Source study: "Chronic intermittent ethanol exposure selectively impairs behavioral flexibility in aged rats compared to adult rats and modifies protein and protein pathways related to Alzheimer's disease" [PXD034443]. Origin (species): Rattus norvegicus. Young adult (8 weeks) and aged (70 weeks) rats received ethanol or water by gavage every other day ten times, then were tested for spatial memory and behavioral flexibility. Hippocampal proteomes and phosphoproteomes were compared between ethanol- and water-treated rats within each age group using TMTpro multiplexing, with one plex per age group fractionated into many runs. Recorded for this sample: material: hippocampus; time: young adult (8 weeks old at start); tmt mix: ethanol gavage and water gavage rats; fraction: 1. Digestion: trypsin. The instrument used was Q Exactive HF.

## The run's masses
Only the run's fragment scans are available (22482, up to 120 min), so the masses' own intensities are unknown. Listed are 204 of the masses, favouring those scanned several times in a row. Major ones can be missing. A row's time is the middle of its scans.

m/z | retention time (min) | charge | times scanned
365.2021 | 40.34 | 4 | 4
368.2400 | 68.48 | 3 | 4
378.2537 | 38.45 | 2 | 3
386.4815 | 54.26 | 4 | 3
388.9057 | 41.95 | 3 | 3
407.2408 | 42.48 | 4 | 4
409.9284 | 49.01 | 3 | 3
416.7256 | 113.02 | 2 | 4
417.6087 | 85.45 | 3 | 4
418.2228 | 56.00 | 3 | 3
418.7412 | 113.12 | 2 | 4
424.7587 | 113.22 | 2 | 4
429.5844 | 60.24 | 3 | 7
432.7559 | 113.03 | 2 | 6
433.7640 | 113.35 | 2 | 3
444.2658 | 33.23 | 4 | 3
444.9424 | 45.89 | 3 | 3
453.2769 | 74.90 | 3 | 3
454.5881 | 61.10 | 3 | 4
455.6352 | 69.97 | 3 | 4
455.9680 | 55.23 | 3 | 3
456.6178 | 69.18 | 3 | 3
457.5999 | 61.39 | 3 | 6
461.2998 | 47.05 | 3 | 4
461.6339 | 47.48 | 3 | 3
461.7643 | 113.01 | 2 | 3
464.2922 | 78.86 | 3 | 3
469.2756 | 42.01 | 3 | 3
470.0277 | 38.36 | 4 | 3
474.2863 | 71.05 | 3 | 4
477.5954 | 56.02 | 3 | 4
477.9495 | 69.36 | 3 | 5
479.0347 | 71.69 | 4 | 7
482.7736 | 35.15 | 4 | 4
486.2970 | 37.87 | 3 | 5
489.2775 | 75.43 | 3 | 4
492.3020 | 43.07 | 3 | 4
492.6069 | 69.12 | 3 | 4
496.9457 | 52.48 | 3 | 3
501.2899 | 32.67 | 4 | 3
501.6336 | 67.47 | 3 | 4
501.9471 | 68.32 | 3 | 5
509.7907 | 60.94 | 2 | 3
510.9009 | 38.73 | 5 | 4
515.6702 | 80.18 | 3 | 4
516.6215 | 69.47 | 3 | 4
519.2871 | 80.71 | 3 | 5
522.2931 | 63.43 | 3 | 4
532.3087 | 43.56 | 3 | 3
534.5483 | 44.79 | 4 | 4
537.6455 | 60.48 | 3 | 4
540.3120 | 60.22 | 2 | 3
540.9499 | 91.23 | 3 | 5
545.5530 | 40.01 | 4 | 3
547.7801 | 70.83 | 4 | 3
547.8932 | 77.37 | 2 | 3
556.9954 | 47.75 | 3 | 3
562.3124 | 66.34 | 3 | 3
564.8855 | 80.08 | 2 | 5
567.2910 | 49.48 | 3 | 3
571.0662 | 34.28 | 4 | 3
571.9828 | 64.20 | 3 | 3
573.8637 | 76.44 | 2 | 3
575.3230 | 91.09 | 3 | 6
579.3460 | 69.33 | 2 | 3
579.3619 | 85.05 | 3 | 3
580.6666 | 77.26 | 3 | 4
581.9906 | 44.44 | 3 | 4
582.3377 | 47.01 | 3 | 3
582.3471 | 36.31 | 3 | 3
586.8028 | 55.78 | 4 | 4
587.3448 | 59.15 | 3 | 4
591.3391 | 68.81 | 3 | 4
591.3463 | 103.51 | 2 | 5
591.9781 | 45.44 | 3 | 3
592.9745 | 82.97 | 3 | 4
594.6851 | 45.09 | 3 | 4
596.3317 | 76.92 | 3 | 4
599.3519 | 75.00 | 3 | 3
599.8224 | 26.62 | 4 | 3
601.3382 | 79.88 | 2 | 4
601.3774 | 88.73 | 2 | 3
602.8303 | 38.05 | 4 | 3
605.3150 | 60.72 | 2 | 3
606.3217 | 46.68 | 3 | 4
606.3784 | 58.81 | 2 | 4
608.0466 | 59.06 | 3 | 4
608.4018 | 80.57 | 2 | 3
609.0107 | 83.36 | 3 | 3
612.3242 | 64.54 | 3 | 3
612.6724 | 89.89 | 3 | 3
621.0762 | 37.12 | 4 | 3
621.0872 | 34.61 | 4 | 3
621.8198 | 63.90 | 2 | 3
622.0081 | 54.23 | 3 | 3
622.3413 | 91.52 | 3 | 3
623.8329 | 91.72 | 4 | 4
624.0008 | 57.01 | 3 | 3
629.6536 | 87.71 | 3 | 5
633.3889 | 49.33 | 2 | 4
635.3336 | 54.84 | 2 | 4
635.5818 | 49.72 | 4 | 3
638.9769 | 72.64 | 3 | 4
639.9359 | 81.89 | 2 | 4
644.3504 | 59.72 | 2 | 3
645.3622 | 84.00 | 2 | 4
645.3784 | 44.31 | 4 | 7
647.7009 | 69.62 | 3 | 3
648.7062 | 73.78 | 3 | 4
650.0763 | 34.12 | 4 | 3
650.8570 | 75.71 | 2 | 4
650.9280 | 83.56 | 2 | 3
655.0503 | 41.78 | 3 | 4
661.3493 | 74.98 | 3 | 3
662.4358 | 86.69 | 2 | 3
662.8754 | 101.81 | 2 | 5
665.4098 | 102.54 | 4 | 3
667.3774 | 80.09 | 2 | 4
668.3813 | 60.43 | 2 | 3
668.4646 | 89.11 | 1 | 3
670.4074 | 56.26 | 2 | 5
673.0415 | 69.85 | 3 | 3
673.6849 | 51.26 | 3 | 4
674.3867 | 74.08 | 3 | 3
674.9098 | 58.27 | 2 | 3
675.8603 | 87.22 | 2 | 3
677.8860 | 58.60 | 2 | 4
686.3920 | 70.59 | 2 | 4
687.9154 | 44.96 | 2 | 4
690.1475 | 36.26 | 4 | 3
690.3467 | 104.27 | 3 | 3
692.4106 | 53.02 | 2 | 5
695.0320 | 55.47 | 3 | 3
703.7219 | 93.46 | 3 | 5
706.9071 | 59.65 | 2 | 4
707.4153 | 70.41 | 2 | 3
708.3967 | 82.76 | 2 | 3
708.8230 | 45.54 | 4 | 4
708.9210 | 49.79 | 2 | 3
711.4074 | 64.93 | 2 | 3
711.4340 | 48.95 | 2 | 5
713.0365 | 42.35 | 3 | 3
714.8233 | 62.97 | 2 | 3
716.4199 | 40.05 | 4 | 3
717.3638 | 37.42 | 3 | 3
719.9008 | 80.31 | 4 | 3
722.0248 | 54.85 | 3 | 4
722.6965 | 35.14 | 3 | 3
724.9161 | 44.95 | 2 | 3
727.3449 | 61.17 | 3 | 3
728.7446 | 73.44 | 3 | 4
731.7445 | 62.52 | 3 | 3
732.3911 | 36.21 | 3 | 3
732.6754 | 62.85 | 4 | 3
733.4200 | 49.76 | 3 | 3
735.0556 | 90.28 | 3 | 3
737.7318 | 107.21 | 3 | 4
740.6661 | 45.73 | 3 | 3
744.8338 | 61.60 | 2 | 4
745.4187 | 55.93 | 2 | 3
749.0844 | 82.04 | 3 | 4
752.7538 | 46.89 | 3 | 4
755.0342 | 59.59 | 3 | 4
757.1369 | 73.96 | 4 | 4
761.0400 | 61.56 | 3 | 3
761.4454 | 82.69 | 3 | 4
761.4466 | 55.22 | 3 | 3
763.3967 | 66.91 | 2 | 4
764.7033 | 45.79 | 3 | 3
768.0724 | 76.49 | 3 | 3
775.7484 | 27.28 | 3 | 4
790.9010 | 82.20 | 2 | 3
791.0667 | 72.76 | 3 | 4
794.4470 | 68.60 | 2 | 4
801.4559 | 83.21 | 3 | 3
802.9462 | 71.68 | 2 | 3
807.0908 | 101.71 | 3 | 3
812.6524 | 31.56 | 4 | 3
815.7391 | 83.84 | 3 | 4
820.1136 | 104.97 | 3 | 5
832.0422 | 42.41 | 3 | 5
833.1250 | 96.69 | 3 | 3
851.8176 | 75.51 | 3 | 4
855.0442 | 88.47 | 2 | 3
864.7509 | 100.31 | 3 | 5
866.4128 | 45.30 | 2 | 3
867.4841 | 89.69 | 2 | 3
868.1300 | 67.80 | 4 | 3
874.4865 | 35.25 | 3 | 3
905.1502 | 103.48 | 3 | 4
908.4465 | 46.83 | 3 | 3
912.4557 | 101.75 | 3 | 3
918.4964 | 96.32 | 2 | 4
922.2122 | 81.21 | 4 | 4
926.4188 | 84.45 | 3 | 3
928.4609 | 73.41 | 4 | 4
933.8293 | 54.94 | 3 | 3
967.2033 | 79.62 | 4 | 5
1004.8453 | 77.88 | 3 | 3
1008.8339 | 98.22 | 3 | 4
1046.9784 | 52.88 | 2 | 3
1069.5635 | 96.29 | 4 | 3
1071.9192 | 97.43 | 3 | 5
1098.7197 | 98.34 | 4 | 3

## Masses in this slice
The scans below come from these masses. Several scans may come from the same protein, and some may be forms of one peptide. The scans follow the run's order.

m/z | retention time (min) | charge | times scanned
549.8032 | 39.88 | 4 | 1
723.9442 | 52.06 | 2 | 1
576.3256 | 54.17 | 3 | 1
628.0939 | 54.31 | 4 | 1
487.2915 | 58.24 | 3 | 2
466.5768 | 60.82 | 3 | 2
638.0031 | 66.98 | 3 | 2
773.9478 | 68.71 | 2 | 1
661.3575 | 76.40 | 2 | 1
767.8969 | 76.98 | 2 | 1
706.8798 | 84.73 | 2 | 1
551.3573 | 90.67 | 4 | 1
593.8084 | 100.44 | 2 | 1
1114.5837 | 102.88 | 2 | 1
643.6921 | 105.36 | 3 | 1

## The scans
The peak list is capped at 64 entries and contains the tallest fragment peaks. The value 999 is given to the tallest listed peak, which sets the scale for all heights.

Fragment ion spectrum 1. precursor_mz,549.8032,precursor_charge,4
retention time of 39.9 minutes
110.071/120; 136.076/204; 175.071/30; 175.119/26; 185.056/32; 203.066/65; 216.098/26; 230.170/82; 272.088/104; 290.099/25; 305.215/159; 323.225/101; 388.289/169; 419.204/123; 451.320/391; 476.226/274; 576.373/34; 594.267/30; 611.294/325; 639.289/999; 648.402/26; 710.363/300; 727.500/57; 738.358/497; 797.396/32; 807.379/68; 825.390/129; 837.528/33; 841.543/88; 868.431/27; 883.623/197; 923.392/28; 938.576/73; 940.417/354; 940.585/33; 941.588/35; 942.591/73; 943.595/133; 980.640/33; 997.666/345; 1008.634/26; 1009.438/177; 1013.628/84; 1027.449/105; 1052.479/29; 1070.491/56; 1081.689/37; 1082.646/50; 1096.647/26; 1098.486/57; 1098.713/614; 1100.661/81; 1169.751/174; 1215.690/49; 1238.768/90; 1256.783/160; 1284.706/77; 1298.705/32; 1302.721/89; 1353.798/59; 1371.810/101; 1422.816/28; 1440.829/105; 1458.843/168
Plausible peptides:
  RFDGYVSDSATNK(tmtpro)K(tmtpro), probability 99%
Explained peaks: 451.32 -> y(1)+ +K(tmtpro) | 883.62 -> y(2)+ +K(tmtpro) | 997.67 -> y(3)+ +N | 1098.71 -> y(4)+ +T | 1169.75 -> y(5)+ +A | 1256.78 -> y(6)+ +S | 1371.81 -> y(7)+ +D | 1458.84 -> y(8)+ +S | 419.20 -> b(3)+ +RFD | 476.23 -> b(4)+ +G | 639.29 -> b(5)+ +Y | 738.36 -> b(6)+ +V | 825.39 -> b(7)+ +S | 940.42 -> b(8)+ +D | 1027.45 -> b(9)+ +S | 1098.49 -> b(10)+ +A | 980.64 -> y(3)-NH3+ | 1081.69 -> y(4)-NH3+ | 576.37 -> y(5)-H2O++ | 1238.77 -> y(6)-H2O+ | 1353.80 -> y(7)-H2O+ | 1440.83 -> y(8)-H2O+ | 807.38 -> b(7)-H2O+ | 923.39 -> b(8)-NH3+ | 1009.44 -> b(9)-H2O+ | 611.29 -> a(5)+ | 710.36 -> a(6)+ | 797.40 -> a(7)+ | 1070.49 -> a(10)+ | 175.07 -> int SD-CO | 185.06 -> int SD-H2O | 203.07 -> int SD | 216.10 -> int TN | 272.09 -> int SDS-H2O | 290.10 -> int SDS | 648.40 -> int TNK(tmtpro) | 136.08 -> imm(Y) | 305.22 -> intact tag

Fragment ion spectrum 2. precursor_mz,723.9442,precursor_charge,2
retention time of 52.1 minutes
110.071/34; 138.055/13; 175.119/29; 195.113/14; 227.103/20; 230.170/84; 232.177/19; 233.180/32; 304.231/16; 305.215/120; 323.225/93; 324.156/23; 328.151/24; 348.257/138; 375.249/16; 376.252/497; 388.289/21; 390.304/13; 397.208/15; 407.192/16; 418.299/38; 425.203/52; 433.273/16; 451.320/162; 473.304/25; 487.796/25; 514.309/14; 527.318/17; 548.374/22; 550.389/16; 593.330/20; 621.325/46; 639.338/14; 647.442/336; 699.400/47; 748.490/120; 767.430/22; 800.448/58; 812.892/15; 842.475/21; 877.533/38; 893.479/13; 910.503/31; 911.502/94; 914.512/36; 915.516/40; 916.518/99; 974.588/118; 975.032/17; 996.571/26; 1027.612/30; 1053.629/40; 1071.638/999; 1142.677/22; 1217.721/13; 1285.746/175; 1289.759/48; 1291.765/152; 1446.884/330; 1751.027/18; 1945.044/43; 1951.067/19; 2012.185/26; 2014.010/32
Plausible peptides:
  (tmtpro)-APPETPVK(tmtpro), probability 99%
Explained peaks: 451.32 -> y(1)+ +K(tmtpro) | 550.39 -> y(2)+ +V | 647.44 -> y(3)+ +P | 748.49 -> y(4)+ +T | 877.53 -> y(5)+ +E | 974.59 -> y(6)+ +P | 487.80 -> y(6)++ | 1071.64 -> y(7)+ +P | 376.25 -> b(1)+ +(tmtpro)-A | 473.30 -> b(2)+ +P | 699.40 -> b(4)+ +PE | 800.45 -> b(5)+ +T | 996.57 -> b(7)+ +PV | 1053.63 -> y(7)-H2O+ | 527.32 -> y(7)-H2O++ | 348.26 -> a(1)+ | 1446.88 -> precursor+ | 195.11 -> int PP | 227.10 -> int PE | 324.16 -> int PPE | 328.15 -> int PET | 425.20 -> int PPET | 621.33 -> int PPETPV | 305.22 -> intact tag

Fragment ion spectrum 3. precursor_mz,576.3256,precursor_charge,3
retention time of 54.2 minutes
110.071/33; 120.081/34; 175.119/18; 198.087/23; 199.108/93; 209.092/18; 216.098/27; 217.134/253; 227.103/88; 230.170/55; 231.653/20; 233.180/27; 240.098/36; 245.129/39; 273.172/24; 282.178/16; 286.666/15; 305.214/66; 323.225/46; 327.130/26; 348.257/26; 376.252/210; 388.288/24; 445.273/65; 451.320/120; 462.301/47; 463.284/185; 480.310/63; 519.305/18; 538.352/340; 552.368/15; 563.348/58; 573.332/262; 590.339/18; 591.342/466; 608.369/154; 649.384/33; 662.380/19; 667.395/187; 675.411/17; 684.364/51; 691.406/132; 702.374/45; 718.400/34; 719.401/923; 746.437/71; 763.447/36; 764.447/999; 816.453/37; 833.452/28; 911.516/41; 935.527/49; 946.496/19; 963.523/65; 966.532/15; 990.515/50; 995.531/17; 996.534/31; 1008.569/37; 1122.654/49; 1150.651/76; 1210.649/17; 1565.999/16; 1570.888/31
Plausible peptides:
  (tmtpro)-ASQQPFPESK(tmtpro), probability 99%
Explained peaks: 451.32 -> y(1)+ +K(tmtpro) | 538.35 -> y(2)+ +S | 667.40 -> y(3)+ +E | 764.45 -> y(4)+ +P | 911.52 -> y(5)+ +F | 1008.57 -> y(6)+ +P | 376.25 -> b(1)+ +(tmtpro)-A | 463.28 -> b(2)+ +S | 591.34 -> b(3)+ +Q | 719.40 -> b(4)+ +Q | 816.45 -> b(5)+ +P | 963.52 -> b(6)+ +F | 649.38 -> y(3)-H2O+ | 746.44 -> y(4)-H2O+ | 445.27 -> b(2)-H2O+ | 573.33 -> b(3)-H2O+ | 702.37 -> b(4)-NH3+ | 946.50 -> b(6)-NH3+ | 348.26 -> a(1)+ | 563.35 -> a(3)+ | 691.41 -> a(4)+ | 935.53 -> a(6)+ | 198.09 -> int SQ-H2O | 199.11 -> int PE-CO | 209.09 -> int PE-H2O | 216.10 -> int SQ | 217.13 -> int PF-CO | 227.10 -> int PE | 245.13 -> int PF | 120.08 -> imm(F) | 305.21 -> intact tag

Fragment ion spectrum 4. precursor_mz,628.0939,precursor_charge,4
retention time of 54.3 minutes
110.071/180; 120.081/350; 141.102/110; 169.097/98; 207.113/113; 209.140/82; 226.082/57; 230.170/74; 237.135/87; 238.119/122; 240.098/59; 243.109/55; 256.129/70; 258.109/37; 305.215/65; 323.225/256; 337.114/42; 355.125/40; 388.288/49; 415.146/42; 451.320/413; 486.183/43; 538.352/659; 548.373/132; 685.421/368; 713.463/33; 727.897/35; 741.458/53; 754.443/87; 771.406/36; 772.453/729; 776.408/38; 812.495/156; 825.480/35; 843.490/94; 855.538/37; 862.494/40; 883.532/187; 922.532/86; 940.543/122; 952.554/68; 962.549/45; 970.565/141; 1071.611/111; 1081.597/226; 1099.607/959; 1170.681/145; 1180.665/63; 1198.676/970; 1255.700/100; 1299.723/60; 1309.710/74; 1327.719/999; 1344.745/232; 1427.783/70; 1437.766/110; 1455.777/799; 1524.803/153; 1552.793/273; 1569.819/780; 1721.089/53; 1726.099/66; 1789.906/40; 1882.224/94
Plausible peptides:
  (tmtpro)-HVSIAASEVEQNPASFSK(tmtpro), probability 99%
Explained peaks: 451.32 -> y(1)+ +K(tmtpro) | 538.35 -> y(2)+ +S | 685.42 -> y(3)+ +F | 772.45 -> y(4)+ +S | 843.49 -> y(5)+ +A | 940.54 -> y(6)+ +P | 741.46 -> b(4)+ | 812.50 -> b(5)+ +A | 883.53 -> b(6)+ +A | 970.57 -> b(7)+ +S | 1099.61 -> b(8)+ +E | 1198.68 -> b(9)+ +V | 1327.72 -> b(10)+ +E | 1455.78 -> b(11)+ +Q | 1569.82 -> b(12)+ +N | 754.44 -> y(4)-H2O+ | 825.48 -> y(5)-H2O+ | 922.53 -> y(6)-H2O+ | 952.55 -> b(7)-H2O+ | 1081.60 -> b(8)-H2O+ | 1180.67 -> b(9)-H2O+ | 1309.71 -> b(10)-H2O+ | 1437.77 -> b(11)-H2O+ | 1552.79 -> b(12)-NH3+ | 776.41 -> b(12)-H2O++ | 713.46 -> a(4)+ | 855.54 -> a(6)+ | 1071.61 -> a(8)+ | 1170.68 -> a(9)+ | 1299.72 -> a(10)+ | 1427.78 -> a(11)+ | 141.10 -> int PA-CO | 169.10 -> int PA | 238.12 -> int PAS-H2O | 240.10 -> int EQ-H2O | 243.11 -> int QN | 256.13 -> int PAS | 258.11 -> int EQ | 110.07 -> imm(H) | 120.08 -> imm(F) | 305.22 -> intact tag

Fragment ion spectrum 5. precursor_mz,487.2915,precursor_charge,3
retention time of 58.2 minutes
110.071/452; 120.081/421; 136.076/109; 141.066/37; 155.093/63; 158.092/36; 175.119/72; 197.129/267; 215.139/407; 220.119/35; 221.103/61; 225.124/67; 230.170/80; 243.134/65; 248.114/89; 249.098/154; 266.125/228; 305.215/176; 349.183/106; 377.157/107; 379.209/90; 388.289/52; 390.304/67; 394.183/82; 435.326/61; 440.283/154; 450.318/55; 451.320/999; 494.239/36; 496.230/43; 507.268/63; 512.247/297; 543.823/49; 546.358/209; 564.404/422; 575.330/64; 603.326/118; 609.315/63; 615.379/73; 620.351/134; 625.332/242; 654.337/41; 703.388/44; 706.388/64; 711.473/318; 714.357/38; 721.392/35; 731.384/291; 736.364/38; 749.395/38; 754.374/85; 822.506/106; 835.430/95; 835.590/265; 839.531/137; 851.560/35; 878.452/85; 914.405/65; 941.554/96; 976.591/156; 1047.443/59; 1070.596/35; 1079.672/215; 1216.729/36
Plausible peptides:
  ELLQHQFLK(tmtpro), probability 99%
Explained peaks: 451.32 -> y(1)+ +K(tmtpro) | 564.40 -> y(2)+ +L | 711.47 -> y(3)+ +F | 839.53 -> y(4)+ +Q | 976.59 -> y(5)+ +H | 243.13 -> b(2)+ +EL | 749.40 -> b(6)+ | 822.51 -> y(4)-NH3+ | 225.12 -> b(2)-H2O+ | 603.33 -> b(5)-H2O+ | 731.38 -> b(6)-H2O+ | 878.45 -> b(7)-H2O+ | 215.14 -> a(2)+ | 266.13 -> int QH | 379.21 -> int LQH | 394.18 -> int QHQ | 507.27 -> int LQHQ | 110.07 -> imm(H) | 120.08 -> imm(F) | 305.22 -> intact tag

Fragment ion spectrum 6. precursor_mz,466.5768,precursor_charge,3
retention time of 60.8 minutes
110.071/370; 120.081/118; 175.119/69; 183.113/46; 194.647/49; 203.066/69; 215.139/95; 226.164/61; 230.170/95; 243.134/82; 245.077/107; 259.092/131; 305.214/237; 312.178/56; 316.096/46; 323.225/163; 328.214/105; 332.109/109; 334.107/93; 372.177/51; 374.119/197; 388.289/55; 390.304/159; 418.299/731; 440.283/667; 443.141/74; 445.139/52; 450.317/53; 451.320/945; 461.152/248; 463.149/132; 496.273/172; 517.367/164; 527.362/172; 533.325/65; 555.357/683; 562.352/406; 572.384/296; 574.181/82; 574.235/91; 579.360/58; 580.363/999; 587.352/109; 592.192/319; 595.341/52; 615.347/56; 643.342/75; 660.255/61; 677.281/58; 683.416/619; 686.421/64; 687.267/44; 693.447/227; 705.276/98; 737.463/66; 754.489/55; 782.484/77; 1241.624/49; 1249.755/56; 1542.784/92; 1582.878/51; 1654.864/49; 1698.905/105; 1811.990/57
Plausible peptides:
  MSDEEILEK(tmtpro), probability 99%
Explained peaks: 451.32 -> y(1)+ +K(tmtpro) | 226.16 -> y(1)++ | 580.36 -> y(2)+ +E | 693.45 -> y(3)+ +L | 334.11 -> b(3)+ +MSD | 463.15 -> b(4)+ +E | 592.19 -> b(5)+ +E | 705.28 -> b(6)+ +I | 562.35 -> y(2)-H2O+ | 316.10 -> b(3)-H2O+ | 445.14 -> b(4)-H2O+ | 574.18 -> b(5)-H2O+ | 687.27 -> b(6)-H2O+ | 677.28 -> a(6)+ | 332.11 -> int SDE | 372.18 -> int EEI | 374.12 -> int DEE | 461.15 -> int SDEE | 305.21 -> intact tag

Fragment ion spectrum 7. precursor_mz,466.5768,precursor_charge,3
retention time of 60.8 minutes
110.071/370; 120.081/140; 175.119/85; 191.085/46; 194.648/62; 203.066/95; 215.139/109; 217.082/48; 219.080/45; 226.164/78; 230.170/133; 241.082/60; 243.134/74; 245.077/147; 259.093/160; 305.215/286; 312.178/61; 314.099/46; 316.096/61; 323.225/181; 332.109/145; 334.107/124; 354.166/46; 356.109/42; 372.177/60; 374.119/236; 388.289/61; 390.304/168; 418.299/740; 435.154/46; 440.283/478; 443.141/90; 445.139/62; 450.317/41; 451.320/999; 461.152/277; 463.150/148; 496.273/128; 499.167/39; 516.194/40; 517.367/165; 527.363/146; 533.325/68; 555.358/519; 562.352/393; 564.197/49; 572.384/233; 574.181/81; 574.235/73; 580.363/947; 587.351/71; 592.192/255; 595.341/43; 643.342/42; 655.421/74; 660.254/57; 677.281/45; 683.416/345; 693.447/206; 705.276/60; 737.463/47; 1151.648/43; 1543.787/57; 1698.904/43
Same precursor as scan 6 and at about the same time. The peaks in common include that scan's b(3)+, b(4)+, b(5)+, b(6)+, y(1)+, y(1)++, y(2)+ and y(3)+.
Plausible peptides:
  MSDEEILEK(tmtpro), probability 99%
Explained peaks: 451.32 -> y(1)+ +K(tmtpro) | 226.16 -> y(1)++ | 580.36 -> y(2)+ +E | 693.45 -> y(3)+ +L | 219.08 -> b(2)+ +MS | 334.11 -> b(3)+ +D | 463.15 -> b(4)+ +E | 592.19 -> b(5)+ +E | 705.28 -> b(6)+ +I | 562.35 -> y(2)-H2O+ | 316.10 -> b(3)-H2O+ | 445.14 -> b(4)-H2O+ | 574.18 -> b(5)-H2O+ | 191.09 -> a(2)+ | 435.15 -> a(4)+ | 564.20 -> a(5)+ | 677.28 -> a(6)+ | 314.10 -> int SDE-H2O | 332.11 -> int SDE | 354.17 -> int EEI-H2O | 356.11 -> int DEE-H2O | 372.18 -> int EEI | 374.12 -> int DEE | 461.15 -> int SDEE | 305.22 -> intact tag

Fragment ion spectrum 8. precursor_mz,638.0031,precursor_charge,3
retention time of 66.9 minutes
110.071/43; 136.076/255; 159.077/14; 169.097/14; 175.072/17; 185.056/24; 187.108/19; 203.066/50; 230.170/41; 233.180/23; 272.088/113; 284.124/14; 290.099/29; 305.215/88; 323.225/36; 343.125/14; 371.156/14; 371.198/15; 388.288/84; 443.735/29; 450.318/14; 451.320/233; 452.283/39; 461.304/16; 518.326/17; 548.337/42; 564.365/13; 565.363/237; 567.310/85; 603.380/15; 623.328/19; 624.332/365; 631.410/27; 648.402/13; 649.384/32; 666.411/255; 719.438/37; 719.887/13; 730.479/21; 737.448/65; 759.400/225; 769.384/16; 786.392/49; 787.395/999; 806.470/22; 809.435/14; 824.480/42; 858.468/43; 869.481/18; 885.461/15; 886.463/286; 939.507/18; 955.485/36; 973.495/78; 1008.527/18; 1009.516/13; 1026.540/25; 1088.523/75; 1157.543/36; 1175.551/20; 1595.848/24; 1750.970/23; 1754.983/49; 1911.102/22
Plausible peptides:
  (tmtpro)-FDGYVSDSATNK(tmtpro), probability 99%
Explained peaks: 451.32 -> y(1)+ +K(tmtpro) | 565.36 -> y(2)+ +N | 666.41 -> y(3)+ +T | 737.45 -> y(4)+ +A | 824.48 -> y(5)+ +S | 939.51 -> y(6)+ +D | 1026.54 -> y(7)+ +S | 452.28 -> b(1)+ +(tmtpro)-F | 567.31 -> b(2)+ +D | 624.33 -> b(3)+ +G | 787.40 -> b(4)+ +Y | 886.46 -> b(5)+ +V | 973.50 -> b(6)+ +S | 1088.52 -> b(7)+ +D | 1175.55 -> b(8)+ +S | 548.34 -> y(2)-NH3+ | 648.40 -> y(3)-H2O+ | 649.38 -> y(3)-NH3+ | 719.44 -> y(4)-H2O+ | 806.47 -> y(5)-H2O+ | 1008.53 -> y(7)-H2O+ | 1009.52 -> y(7)-NH3+ | 769.38 -> b(4)-H2O+ | 955.49 -> b(6)-H2O+ | 1157.54 -> b(8)-H2O+ | 759.40 -> a(4)+ | 858.47 -> a(5)+ | 159.08 -> int SA | 169.10 -> int VS-H2O | 175.07 -> int SD-CO | 185.06 -> int SD-H2O | 187.11 -> int VS | 203.07 -> int SD | 272.09 -> int SDS-H2O | 290.10 -> int SDS | 136.08 -> imm(Y) | 305.22 -> intact tag

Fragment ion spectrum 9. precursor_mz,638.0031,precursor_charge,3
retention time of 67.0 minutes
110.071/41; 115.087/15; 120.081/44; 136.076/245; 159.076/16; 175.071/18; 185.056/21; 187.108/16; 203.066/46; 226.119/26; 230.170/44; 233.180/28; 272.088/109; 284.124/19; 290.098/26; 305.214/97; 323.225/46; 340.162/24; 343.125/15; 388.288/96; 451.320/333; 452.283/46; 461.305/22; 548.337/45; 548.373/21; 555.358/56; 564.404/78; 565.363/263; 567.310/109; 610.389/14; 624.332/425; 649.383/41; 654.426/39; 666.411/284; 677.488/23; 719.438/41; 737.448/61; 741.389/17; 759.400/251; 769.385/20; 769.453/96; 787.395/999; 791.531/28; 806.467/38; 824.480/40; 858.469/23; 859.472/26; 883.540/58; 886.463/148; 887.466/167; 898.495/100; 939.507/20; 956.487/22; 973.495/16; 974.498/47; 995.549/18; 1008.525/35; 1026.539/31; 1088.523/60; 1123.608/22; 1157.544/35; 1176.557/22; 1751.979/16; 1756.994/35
Same precursor as scan 8 and at about the same time. The peaks in common include scan 8's b(7)+, y(1)+, y(2)+, y(3)+, y(4)+, y(5)+, y(6)+ and y(7)+.
Plausible peptides:
  (tmtpro)-FDGYVSDSATNK(tmtpro), probability 99%
Explained peaks: 451.32 -> y(1)+ +K(tmtpro) | 565.36 -> y(2)+ +N | 666.41 -> y(3)+ +T | 737.45 -> y(4)+ +A | 824.48 -> y(5)+ +S | 939.51 -> y(6)+ +D | 1026.54 -> y(7)+ +S | 452.28 -> b(1)+ +(tmtpro)-F | 567.31 -> b(2)+ +D | 624.33 -> b(3)+ +G | 787.40 -> b(4)+ +Y | 886.46 -> b(5)+ +V | 973.50 -> b(6)+ +S | 1088.52 -> b(7)+ +D | 548.34 -> y(2)-NH3+ | 649.38 -> y(3)-NH3+ | 719.44 -> y(4)-H2O+ | 806.47 -> y(5)-H2O+ | 1008.53 -> y(7)-H2O+ | 769.39 -> b(4)-H2O+ | 1157.54 -> b(8)-H2O+ | 759.40 -> a(4)+ | 858.47 -> a(5)+ | 159.08 -> int SA | 175.07 -> int SD-CO | 185.06 -> int SD-H2O | 187.11 -> int VS | 203.07 -> int SD | 272.09 -> int SDS-H2O | 290.10 -> int SDS | 120.08 -> imm(F) | 136.08 -> imm(Y) | 305.21 -> intact tag | 887.47 -> b(5)+ isotope

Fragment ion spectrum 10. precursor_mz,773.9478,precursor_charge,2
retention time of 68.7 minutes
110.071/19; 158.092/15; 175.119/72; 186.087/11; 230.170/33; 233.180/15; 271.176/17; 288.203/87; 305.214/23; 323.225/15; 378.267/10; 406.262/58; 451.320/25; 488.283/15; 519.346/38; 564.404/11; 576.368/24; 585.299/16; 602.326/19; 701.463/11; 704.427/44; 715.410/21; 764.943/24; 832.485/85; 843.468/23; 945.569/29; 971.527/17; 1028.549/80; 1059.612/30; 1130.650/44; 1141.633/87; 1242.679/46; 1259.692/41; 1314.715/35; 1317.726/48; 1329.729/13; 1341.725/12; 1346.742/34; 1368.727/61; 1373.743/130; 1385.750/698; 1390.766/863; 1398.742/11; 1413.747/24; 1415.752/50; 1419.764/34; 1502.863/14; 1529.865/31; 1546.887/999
Plausible peptides:
  (tmtpro)-TLGQQLNAELR, probability 99%
Explained peaks: 175.12 -> y(1)+ +R | 288.20 -> y(2)+ +L | 488.28 -> y(4)+ +AE | 602.33 -> y(5)+ +N | 715.41 -> y(6)+ +L | 843.47 -> y(7)+ +Q | 971.53 -> y(8)+ +Q | 1028.55 -> y(9)+ +G | 1141.63 -> y(10)+ +L | 406.26 -> b(1)+ +(tmtpro)-T | 519.35 -> b(2)+ +L | 576.37 -> b(3)+ +G | 704.43 -> b(4)+ +Q | 832.49 -> b(5)+ +Q | 945.57 -> b(6)+ +L | 1059.61 -> b(7)+ +N | 1130.65 -> b(8)+ +A | 1259.69 -> b(9)+ +E | 158.09 -> y(1)-NH3+ | 271.18 -> y(2)-NH3+ | 585.30 -> y(5)-NH3+ | 378.27 -> a(1)+ | 764.94 -> precursor-H2O++ | 1546.89 -> precursor+ | 305.21 -> intact tag

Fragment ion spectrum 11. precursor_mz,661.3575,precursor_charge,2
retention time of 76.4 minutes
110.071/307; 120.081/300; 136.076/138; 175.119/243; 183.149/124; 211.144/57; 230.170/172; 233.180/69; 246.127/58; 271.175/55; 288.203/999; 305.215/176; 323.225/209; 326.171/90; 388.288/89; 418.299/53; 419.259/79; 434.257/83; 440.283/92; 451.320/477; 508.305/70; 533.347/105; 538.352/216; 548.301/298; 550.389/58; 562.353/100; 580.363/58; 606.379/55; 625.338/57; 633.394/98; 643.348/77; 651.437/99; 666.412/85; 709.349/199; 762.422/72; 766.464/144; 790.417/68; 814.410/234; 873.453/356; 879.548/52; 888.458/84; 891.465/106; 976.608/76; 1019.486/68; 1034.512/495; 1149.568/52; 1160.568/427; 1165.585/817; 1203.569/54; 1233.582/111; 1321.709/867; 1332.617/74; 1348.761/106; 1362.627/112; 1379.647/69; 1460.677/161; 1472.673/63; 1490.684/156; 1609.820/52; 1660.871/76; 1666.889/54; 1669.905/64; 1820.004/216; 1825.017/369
Plausible peptides: none found

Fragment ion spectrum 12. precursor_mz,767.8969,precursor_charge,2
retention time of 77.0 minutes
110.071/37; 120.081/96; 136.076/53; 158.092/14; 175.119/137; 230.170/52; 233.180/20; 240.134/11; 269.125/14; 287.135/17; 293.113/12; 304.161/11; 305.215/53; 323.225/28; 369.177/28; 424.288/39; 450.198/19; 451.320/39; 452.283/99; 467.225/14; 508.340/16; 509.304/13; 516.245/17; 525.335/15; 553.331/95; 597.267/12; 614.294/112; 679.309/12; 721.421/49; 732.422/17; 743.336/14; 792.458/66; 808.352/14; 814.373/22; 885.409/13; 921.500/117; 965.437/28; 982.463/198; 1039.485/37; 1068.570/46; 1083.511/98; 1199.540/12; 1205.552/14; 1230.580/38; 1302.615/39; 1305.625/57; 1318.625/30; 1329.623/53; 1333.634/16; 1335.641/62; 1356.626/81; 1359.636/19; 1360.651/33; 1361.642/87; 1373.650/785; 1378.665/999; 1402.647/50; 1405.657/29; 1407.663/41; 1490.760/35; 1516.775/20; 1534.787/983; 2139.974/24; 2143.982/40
Plausible peptides:
  (tmtpro)-FTPAAEFYER, probability 99%
Explained peaks: 175.12 -> y(1)+ +R | 304.16 -> y(2)+ +E | 467.23 -> y(3)+ +Y | 614.29 -> y(4)+ +F | 743.34 -> y(5)+ +E | 814.37 -> y(6)+ +A | 885.41 -> y(7)+ +A | 982.46 -> y(8)+ +P | 1083.51 -> y(9)+ +T | 452.28 -> b(1)+ +(tmtpro)-F | 553.33 -> b(2)+ +T | 721.42 -> b(4)+ +PA | 792.46 -> b(5)+ +A | 921.50 -> b(6)+ +E | 1068.57 -> b(7)+ +F | 158.09 -> y(1)-NH3+ | 287.14 -> y(2)-NH3+ | 450.20 -> y(3)-NH3+ | 597.27 -> y(4)-NH3+ | 965.44 -> y(8)-NH3+ | 424.29 -> a(1)+ | 525.34 -> a(2)+ | 1534.79 -> precursor+ | 240.13 -> int PAA | 369.18 -> int PAAE | 516.25 -> int PAAEF | 679.31 -> int PAAEFY | 120.08 -> imm(F) | 136.08 -> imm(Y) | 305.22 -> intact tag

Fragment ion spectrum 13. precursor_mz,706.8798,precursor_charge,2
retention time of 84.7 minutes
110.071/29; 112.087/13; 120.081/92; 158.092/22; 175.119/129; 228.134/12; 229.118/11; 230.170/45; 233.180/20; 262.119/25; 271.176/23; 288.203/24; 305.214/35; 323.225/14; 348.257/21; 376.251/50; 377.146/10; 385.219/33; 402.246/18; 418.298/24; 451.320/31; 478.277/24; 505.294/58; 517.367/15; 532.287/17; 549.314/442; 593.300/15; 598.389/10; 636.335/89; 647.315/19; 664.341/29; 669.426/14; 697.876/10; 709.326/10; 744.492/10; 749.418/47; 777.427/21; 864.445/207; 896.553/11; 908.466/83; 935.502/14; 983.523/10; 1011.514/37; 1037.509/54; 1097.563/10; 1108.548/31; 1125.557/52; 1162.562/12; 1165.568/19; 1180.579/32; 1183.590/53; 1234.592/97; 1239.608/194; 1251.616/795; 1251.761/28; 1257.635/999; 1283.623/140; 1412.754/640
Plausible peptides:
  (tmtpro)-AEMIDFNIR, probability 99%
Explained peaks: 175.12 -> y(1)+ +R | 288.20 -> y(2)+ +I | 402.25 -> y(3)+ +N | 549.31 -> y(4)+ +F | 664.34 -> y(5)+ +D | 777.43 -> y(6)+ +I | 908.47 -> y(7)+ +M | 1037.51 -> y(8)+ +E | 376.25 -> b(1)+ +(tmtpro)-A | 505.29 -> b(2)+ +E | 636.34 -> b(3)+ +M | 749.42 -> b(4)+ +I | 864.45 -> b(5)+ +D | 1011.51 -> b(6)+ +F | 1125.56 -> b(7)+ +N | 158.09 -> y(1)-NH3+ | 271.18 -> y(2)-NH3+ | 385.22 -> y(3)-NH3+ | 532.29 -> y(4)-NH3+ | 647.32 -> y(5)-NH3+ | 348.26 -> a(1)+ | 983.52 -> a(6)+ | 1097.56 -> a(7)+ | 697.88 -> precursor-H2O++ | 1412.75 -> precursor+ | 377.15 -> int DFN | 112.09 -> imm(R-NH3) | 120.08 -> imm(F) | 305.21 -> intact tag

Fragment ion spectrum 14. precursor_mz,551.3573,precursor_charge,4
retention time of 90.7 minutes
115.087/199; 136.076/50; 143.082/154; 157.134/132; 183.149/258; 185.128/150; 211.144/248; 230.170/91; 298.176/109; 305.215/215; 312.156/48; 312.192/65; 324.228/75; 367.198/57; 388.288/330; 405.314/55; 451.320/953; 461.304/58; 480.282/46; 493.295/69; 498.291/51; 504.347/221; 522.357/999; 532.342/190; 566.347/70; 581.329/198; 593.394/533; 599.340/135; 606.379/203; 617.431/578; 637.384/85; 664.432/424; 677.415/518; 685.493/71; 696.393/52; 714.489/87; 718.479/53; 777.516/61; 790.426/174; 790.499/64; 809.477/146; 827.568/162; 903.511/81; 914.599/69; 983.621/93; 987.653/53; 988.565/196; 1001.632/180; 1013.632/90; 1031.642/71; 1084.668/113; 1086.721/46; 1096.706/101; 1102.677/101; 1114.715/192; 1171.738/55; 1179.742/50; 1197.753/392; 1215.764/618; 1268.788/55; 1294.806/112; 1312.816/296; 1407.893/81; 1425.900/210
Plausible peptides:
  IAK(tmtpro)PLSSLTPLIAAAK(tmtpro), probability 99%
Explained peaks: 451.32 -> y(1)+ +K(tmtpro) | 522.36 -> y(2)+ +A | 593.39 -> y(3)+ +A | 664.43 -> y(4)+ +A | 777.52 -> y(5)+ +I | 987.65 -> y(7)+ +PL | 185.13 -> b(2)+ +IA | 617.43 -> b(3)+ +K(tmtpro) | 714.49 -> b(4)+ +P | 827.57 -> b(5)+ +L | 914.60 -> b(6)+ +S | 1001.63 -> b(7)+ +S | 1114.72 -> b(8)+ +L | 1215.76 -> b(9)+ +T | 1312.82 -> b(10)+ +P | 1425.90 -> b(11)+ +L | 504.35 -> y(2)-H2O+ | 983.62 -> b(7)-H2O+ | 1096.71 -> b(8)-H2O+ | 1197.75 -> b(9)-H2O+ | 1294.81 -> b(10)-H2O+ | 1407.89 -> b(11)-H2O+ | 157.13 -> a(2)+ | 1086.72 -> a(8)+ | 115.09 -> int AA-CO | 143.08 -> int AA | 183.15 -> int PL-CO | 211.14 -> int PL | 298.18 -> int PLS | 312.19 -> int LTP | 324.23 -> int PLI | 498.29 -> int PLSSL | 599.34 -> int PLSSLT | 305.22 -> intact tag

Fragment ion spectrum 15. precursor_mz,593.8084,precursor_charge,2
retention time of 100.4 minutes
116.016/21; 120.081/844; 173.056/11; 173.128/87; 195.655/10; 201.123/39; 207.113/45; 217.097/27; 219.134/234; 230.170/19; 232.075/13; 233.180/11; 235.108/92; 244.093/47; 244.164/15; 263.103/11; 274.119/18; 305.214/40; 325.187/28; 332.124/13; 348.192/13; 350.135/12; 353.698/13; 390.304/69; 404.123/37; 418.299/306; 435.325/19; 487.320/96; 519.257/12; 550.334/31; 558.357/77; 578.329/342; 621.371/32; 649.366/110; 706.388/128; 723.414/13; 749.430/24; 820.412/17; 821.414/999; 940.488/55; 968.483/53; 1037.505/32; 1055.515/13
Plausible peptides:
  (tmtpro)-IC(cam)AGDFSL, probability 99%
Explained peaks: 219.13 -> y(2)+ +SL | 418.30 -> b(1)+ +(tmtpro)-I | 578.33 -> b(2)+ +C(cam) | 649.37 -> b(3)+ +A | 706.39 -> b(4)+ +G | 821.41 -> b(5)+ +D | 968.48 -> b(6)+ +F | 1055.52 -> b(7)+ +S | 201.12 -> y(2)-H2O+ | 348.19 -> y(3)-H2O+ | 1037.51 -> b(7)-H2O+ | 390.30 -> a(1)+ | 550.33 -> a(2)+ | 621.37 -> a(3)+ | 940.49 -> a(6)+ | 173.06 -> int GD | 207.11 -> int FS-CO | 217.10 -> int FS-H2O | 232.08 -> int C(cam)A | 235.11 -> int FS | 244.09 -> int AGD | 263.10 -> int DF | 332.12 -> int DFS-H2O | 350.14 -> int DFS | 404.12 -> int C(cam)AGD | 120.08 -> imm(F) | 305.21 -> intact tag

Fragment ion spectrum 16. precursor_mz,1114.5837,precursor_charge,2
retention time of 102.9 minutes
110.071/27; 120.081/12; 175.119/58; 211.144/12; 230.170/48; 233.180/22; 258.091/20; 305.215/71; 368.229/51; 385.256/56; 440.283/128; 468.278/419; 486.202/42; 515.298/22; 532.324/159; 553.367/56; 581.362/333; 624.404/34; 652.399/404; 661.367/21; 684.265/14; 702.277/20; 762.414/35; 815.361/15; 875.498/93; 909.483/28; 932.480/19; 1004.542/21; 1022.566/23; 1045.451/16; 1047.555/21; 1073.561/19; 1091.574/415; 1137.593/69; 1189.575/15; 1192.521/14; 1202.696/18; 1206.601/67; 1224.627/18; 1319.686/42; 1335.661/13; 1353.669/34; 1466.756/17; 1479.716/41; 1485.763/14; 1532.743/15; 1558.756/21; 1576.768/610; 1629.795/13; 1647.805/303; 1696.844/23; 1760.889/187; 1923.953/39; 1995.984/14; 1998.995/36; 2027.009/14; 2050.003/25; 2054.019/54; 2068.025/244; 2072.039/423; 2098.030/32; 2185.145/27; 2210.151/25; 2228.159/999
Plausible peptides:
  (tmtpro)-YIAPC(cam)LDSELTEFPLR, probability 99%
Explained peaks: 175.12 -> y(1)+ +R | 385.26 -> y(3)+ +PL | 532.32 -> y(4)+ +F | 661.37 -> y(5)+ +E | 762.41 -> y(6)+ +T | 875.50 -> y(7)+ +L | 1004.54 -> y(8)+ +E | 1091.57 -> y(9)+ +S | 1206.60 -> y(10)+ +D | 1319.69 -> y(11)+ +L | 1479.72 -> y(12)+ +C(cam) | 1576.77 -> y(13)+ +P | 1647.81 -> y(14)+ +A | 1760.89 -> y(15)+ +I | 468.28 -> b(1)+ +(tmtpro)-Y | 581.36 -> b(2)+ +I | 652.40 -> b(3)+ +A | 909.48 -> b(5)+ +PC(cam) | 1022.57 -> b(6)+ +L | 1137.59 -> b(7)+ +D | 1224.63 -> b(8)+ +S | 1353.67 -> b(9)+ +E | 1466.76 -> b(10)+ +L | 1696.84 -> b(12)+ +TE | 368.23 -> y(3)-NH3+ | 515.30 -> y(4)-NH3+ | 1073.56 -> y(9)-H2O+ | 1189.58 -> y(10)-NH3+ | 1558.76 -> y(13)-H2O+ | 1629.80 -> y(14)-H2O+ | 1335.66 -> b(9)-H2O+ | 440.28 -> a(1)+ | 553.37 -> a(2)+ | 624.40 -> a(3)+ | 2228.16 -> precursor+ | 211.14 -> int PL | 258.09 -> int PC(cam) | 486.20 -> int PC(cam)LD | 702.28 -> int PC(cam)LDSE | 120.08 -> imm(F) | 305.22 -> intact tag

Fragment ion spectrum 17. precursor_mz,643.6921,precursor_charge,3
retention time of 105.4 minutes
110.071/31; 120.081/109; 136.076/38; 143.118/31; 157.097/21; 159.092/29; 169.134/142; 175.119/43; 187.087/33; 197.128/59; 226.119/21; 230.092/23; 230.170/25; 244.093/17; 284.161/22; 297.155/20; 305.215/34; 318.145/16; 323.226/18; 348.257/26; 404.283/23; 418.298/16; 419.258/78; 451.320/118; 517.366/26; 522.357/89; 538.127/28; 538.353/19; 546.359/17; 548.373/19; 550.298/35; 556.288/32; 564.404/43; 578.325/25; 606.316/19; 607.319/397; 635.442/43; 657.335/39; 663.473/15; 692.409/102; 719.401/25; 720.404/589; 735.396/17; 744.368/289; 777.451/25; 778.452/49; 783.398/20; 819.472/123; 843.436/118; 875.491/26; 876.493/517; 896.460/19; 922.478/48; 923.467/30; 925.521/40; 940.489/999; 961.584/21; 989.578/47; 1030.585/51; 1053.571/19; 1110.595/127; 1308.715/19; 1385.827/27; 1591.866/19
Plausible peptides:
  (tmtpro)-NMGLVGIPVSTFFSR, probability 99%
Explained peaks: 175.12 -> y(1)+ +R | 556.29 -> y(4)+ +FFS | 657.34 -> y(5)+ +T | 744.37 -> y(6)+ +S | 843.44 -> y(7)+ +V | 940.49 -> y(8)+ +P | 1053.57 -> y(9)+ +I | 1110.60 -> y(10)+ +G | 419.26 -> b(1)+ +(tmtpro)-N | 550.30 -> b(2)+ +M | 607.32 -> b(3)+ +G | 720.40 -> b(4)+ +L | 819.47 -> b(5)+ +V | 876.49 -> b(6)+ +G | 989.58 -> b(7)+ +I | 922.48 -> y(8)-H2O+ | 923.47 -> y(8)-NH3+ | 692.41 -> a(4)+ | 961.58 -> a(7)+ | 157.10 -> int VG | 169.13 -> int PV-CO | 197.13 -> int PV | 284.16 -> int PVS | 120.08 -> imm(F) | 305.22 -> intact tag

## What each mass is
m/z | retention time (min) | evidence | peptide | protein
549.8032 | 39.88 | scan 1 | RFDGYVSDSATNK(tmtpro)K(tmtpro) | Slc27a1
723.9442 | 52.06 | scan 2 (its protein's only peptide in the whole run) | (tmtpro)-APPETPVK(tmtpro) | Rbm45 (rests on one peptide)
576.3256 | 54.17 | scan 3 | (tmtpro)-ASQQPFPESK(tmtpro) | Btbd8
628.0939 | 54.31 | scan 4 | (tmtpro)-HVSIAASEVEQNPASFSK(tmtpro) | Gpr158
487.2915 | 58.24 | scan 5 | ELLQHQFLK(tmtpro) | Pak1
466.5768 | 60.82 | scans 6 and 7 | MSDEEILEK(tmtpro) | Pak1
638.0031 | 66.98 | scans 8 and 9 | (tmtpro)-FDGYVSDSATNK(tmtpro) | Slc27a1
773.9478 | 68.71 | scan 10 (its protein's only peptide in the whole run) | (tmtpro)-TLGQQLNAELR | Carmil2 (rests on one peptide)
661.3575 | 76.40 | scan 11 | unlabelled | -
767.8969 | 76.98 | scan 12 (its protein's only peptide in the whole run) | (tmtpro)-FTPAAEFYER | Slc6a2 (rests on one peptide)
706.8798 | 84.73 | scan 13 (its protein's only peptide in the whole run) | (tmtpro)-AEMIDFNIR | Jam2 (rests on one peptide)
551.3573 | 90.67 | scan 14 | IAK(tmtpro)PLSSLTPLIAAAK(tmtpro) | Pak1
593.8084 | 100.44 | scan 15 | (tmtpro)-IC(cam)AGDFSL | Slc27a1
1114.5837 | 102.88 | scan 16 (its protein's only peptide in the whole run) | (tmtpro)-YIAPC(cam)LDSELTEFPLR | Sparc (rests on one peptide)
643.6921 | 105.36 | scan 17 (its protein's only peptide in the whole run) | (tmtpro)-NMGLVGIPVSTFFSR | Kyat1 (rests on one peptide)

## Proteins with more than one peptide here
- Scans 1, 8, 9 and 15: 3 peptides of Long-chain fatty acid transport protein 1 (Slc27a1, P97849). These scans cover residues 462-475 and 639-646 of its 646 residues.
- Scans 5, 6, 7 and 14: 3 peptides of Serine/threonine-protein kinase PAK 1 (Pak1, P35465). These scans cover residues 247-255 and 513-537 of its 544 residues.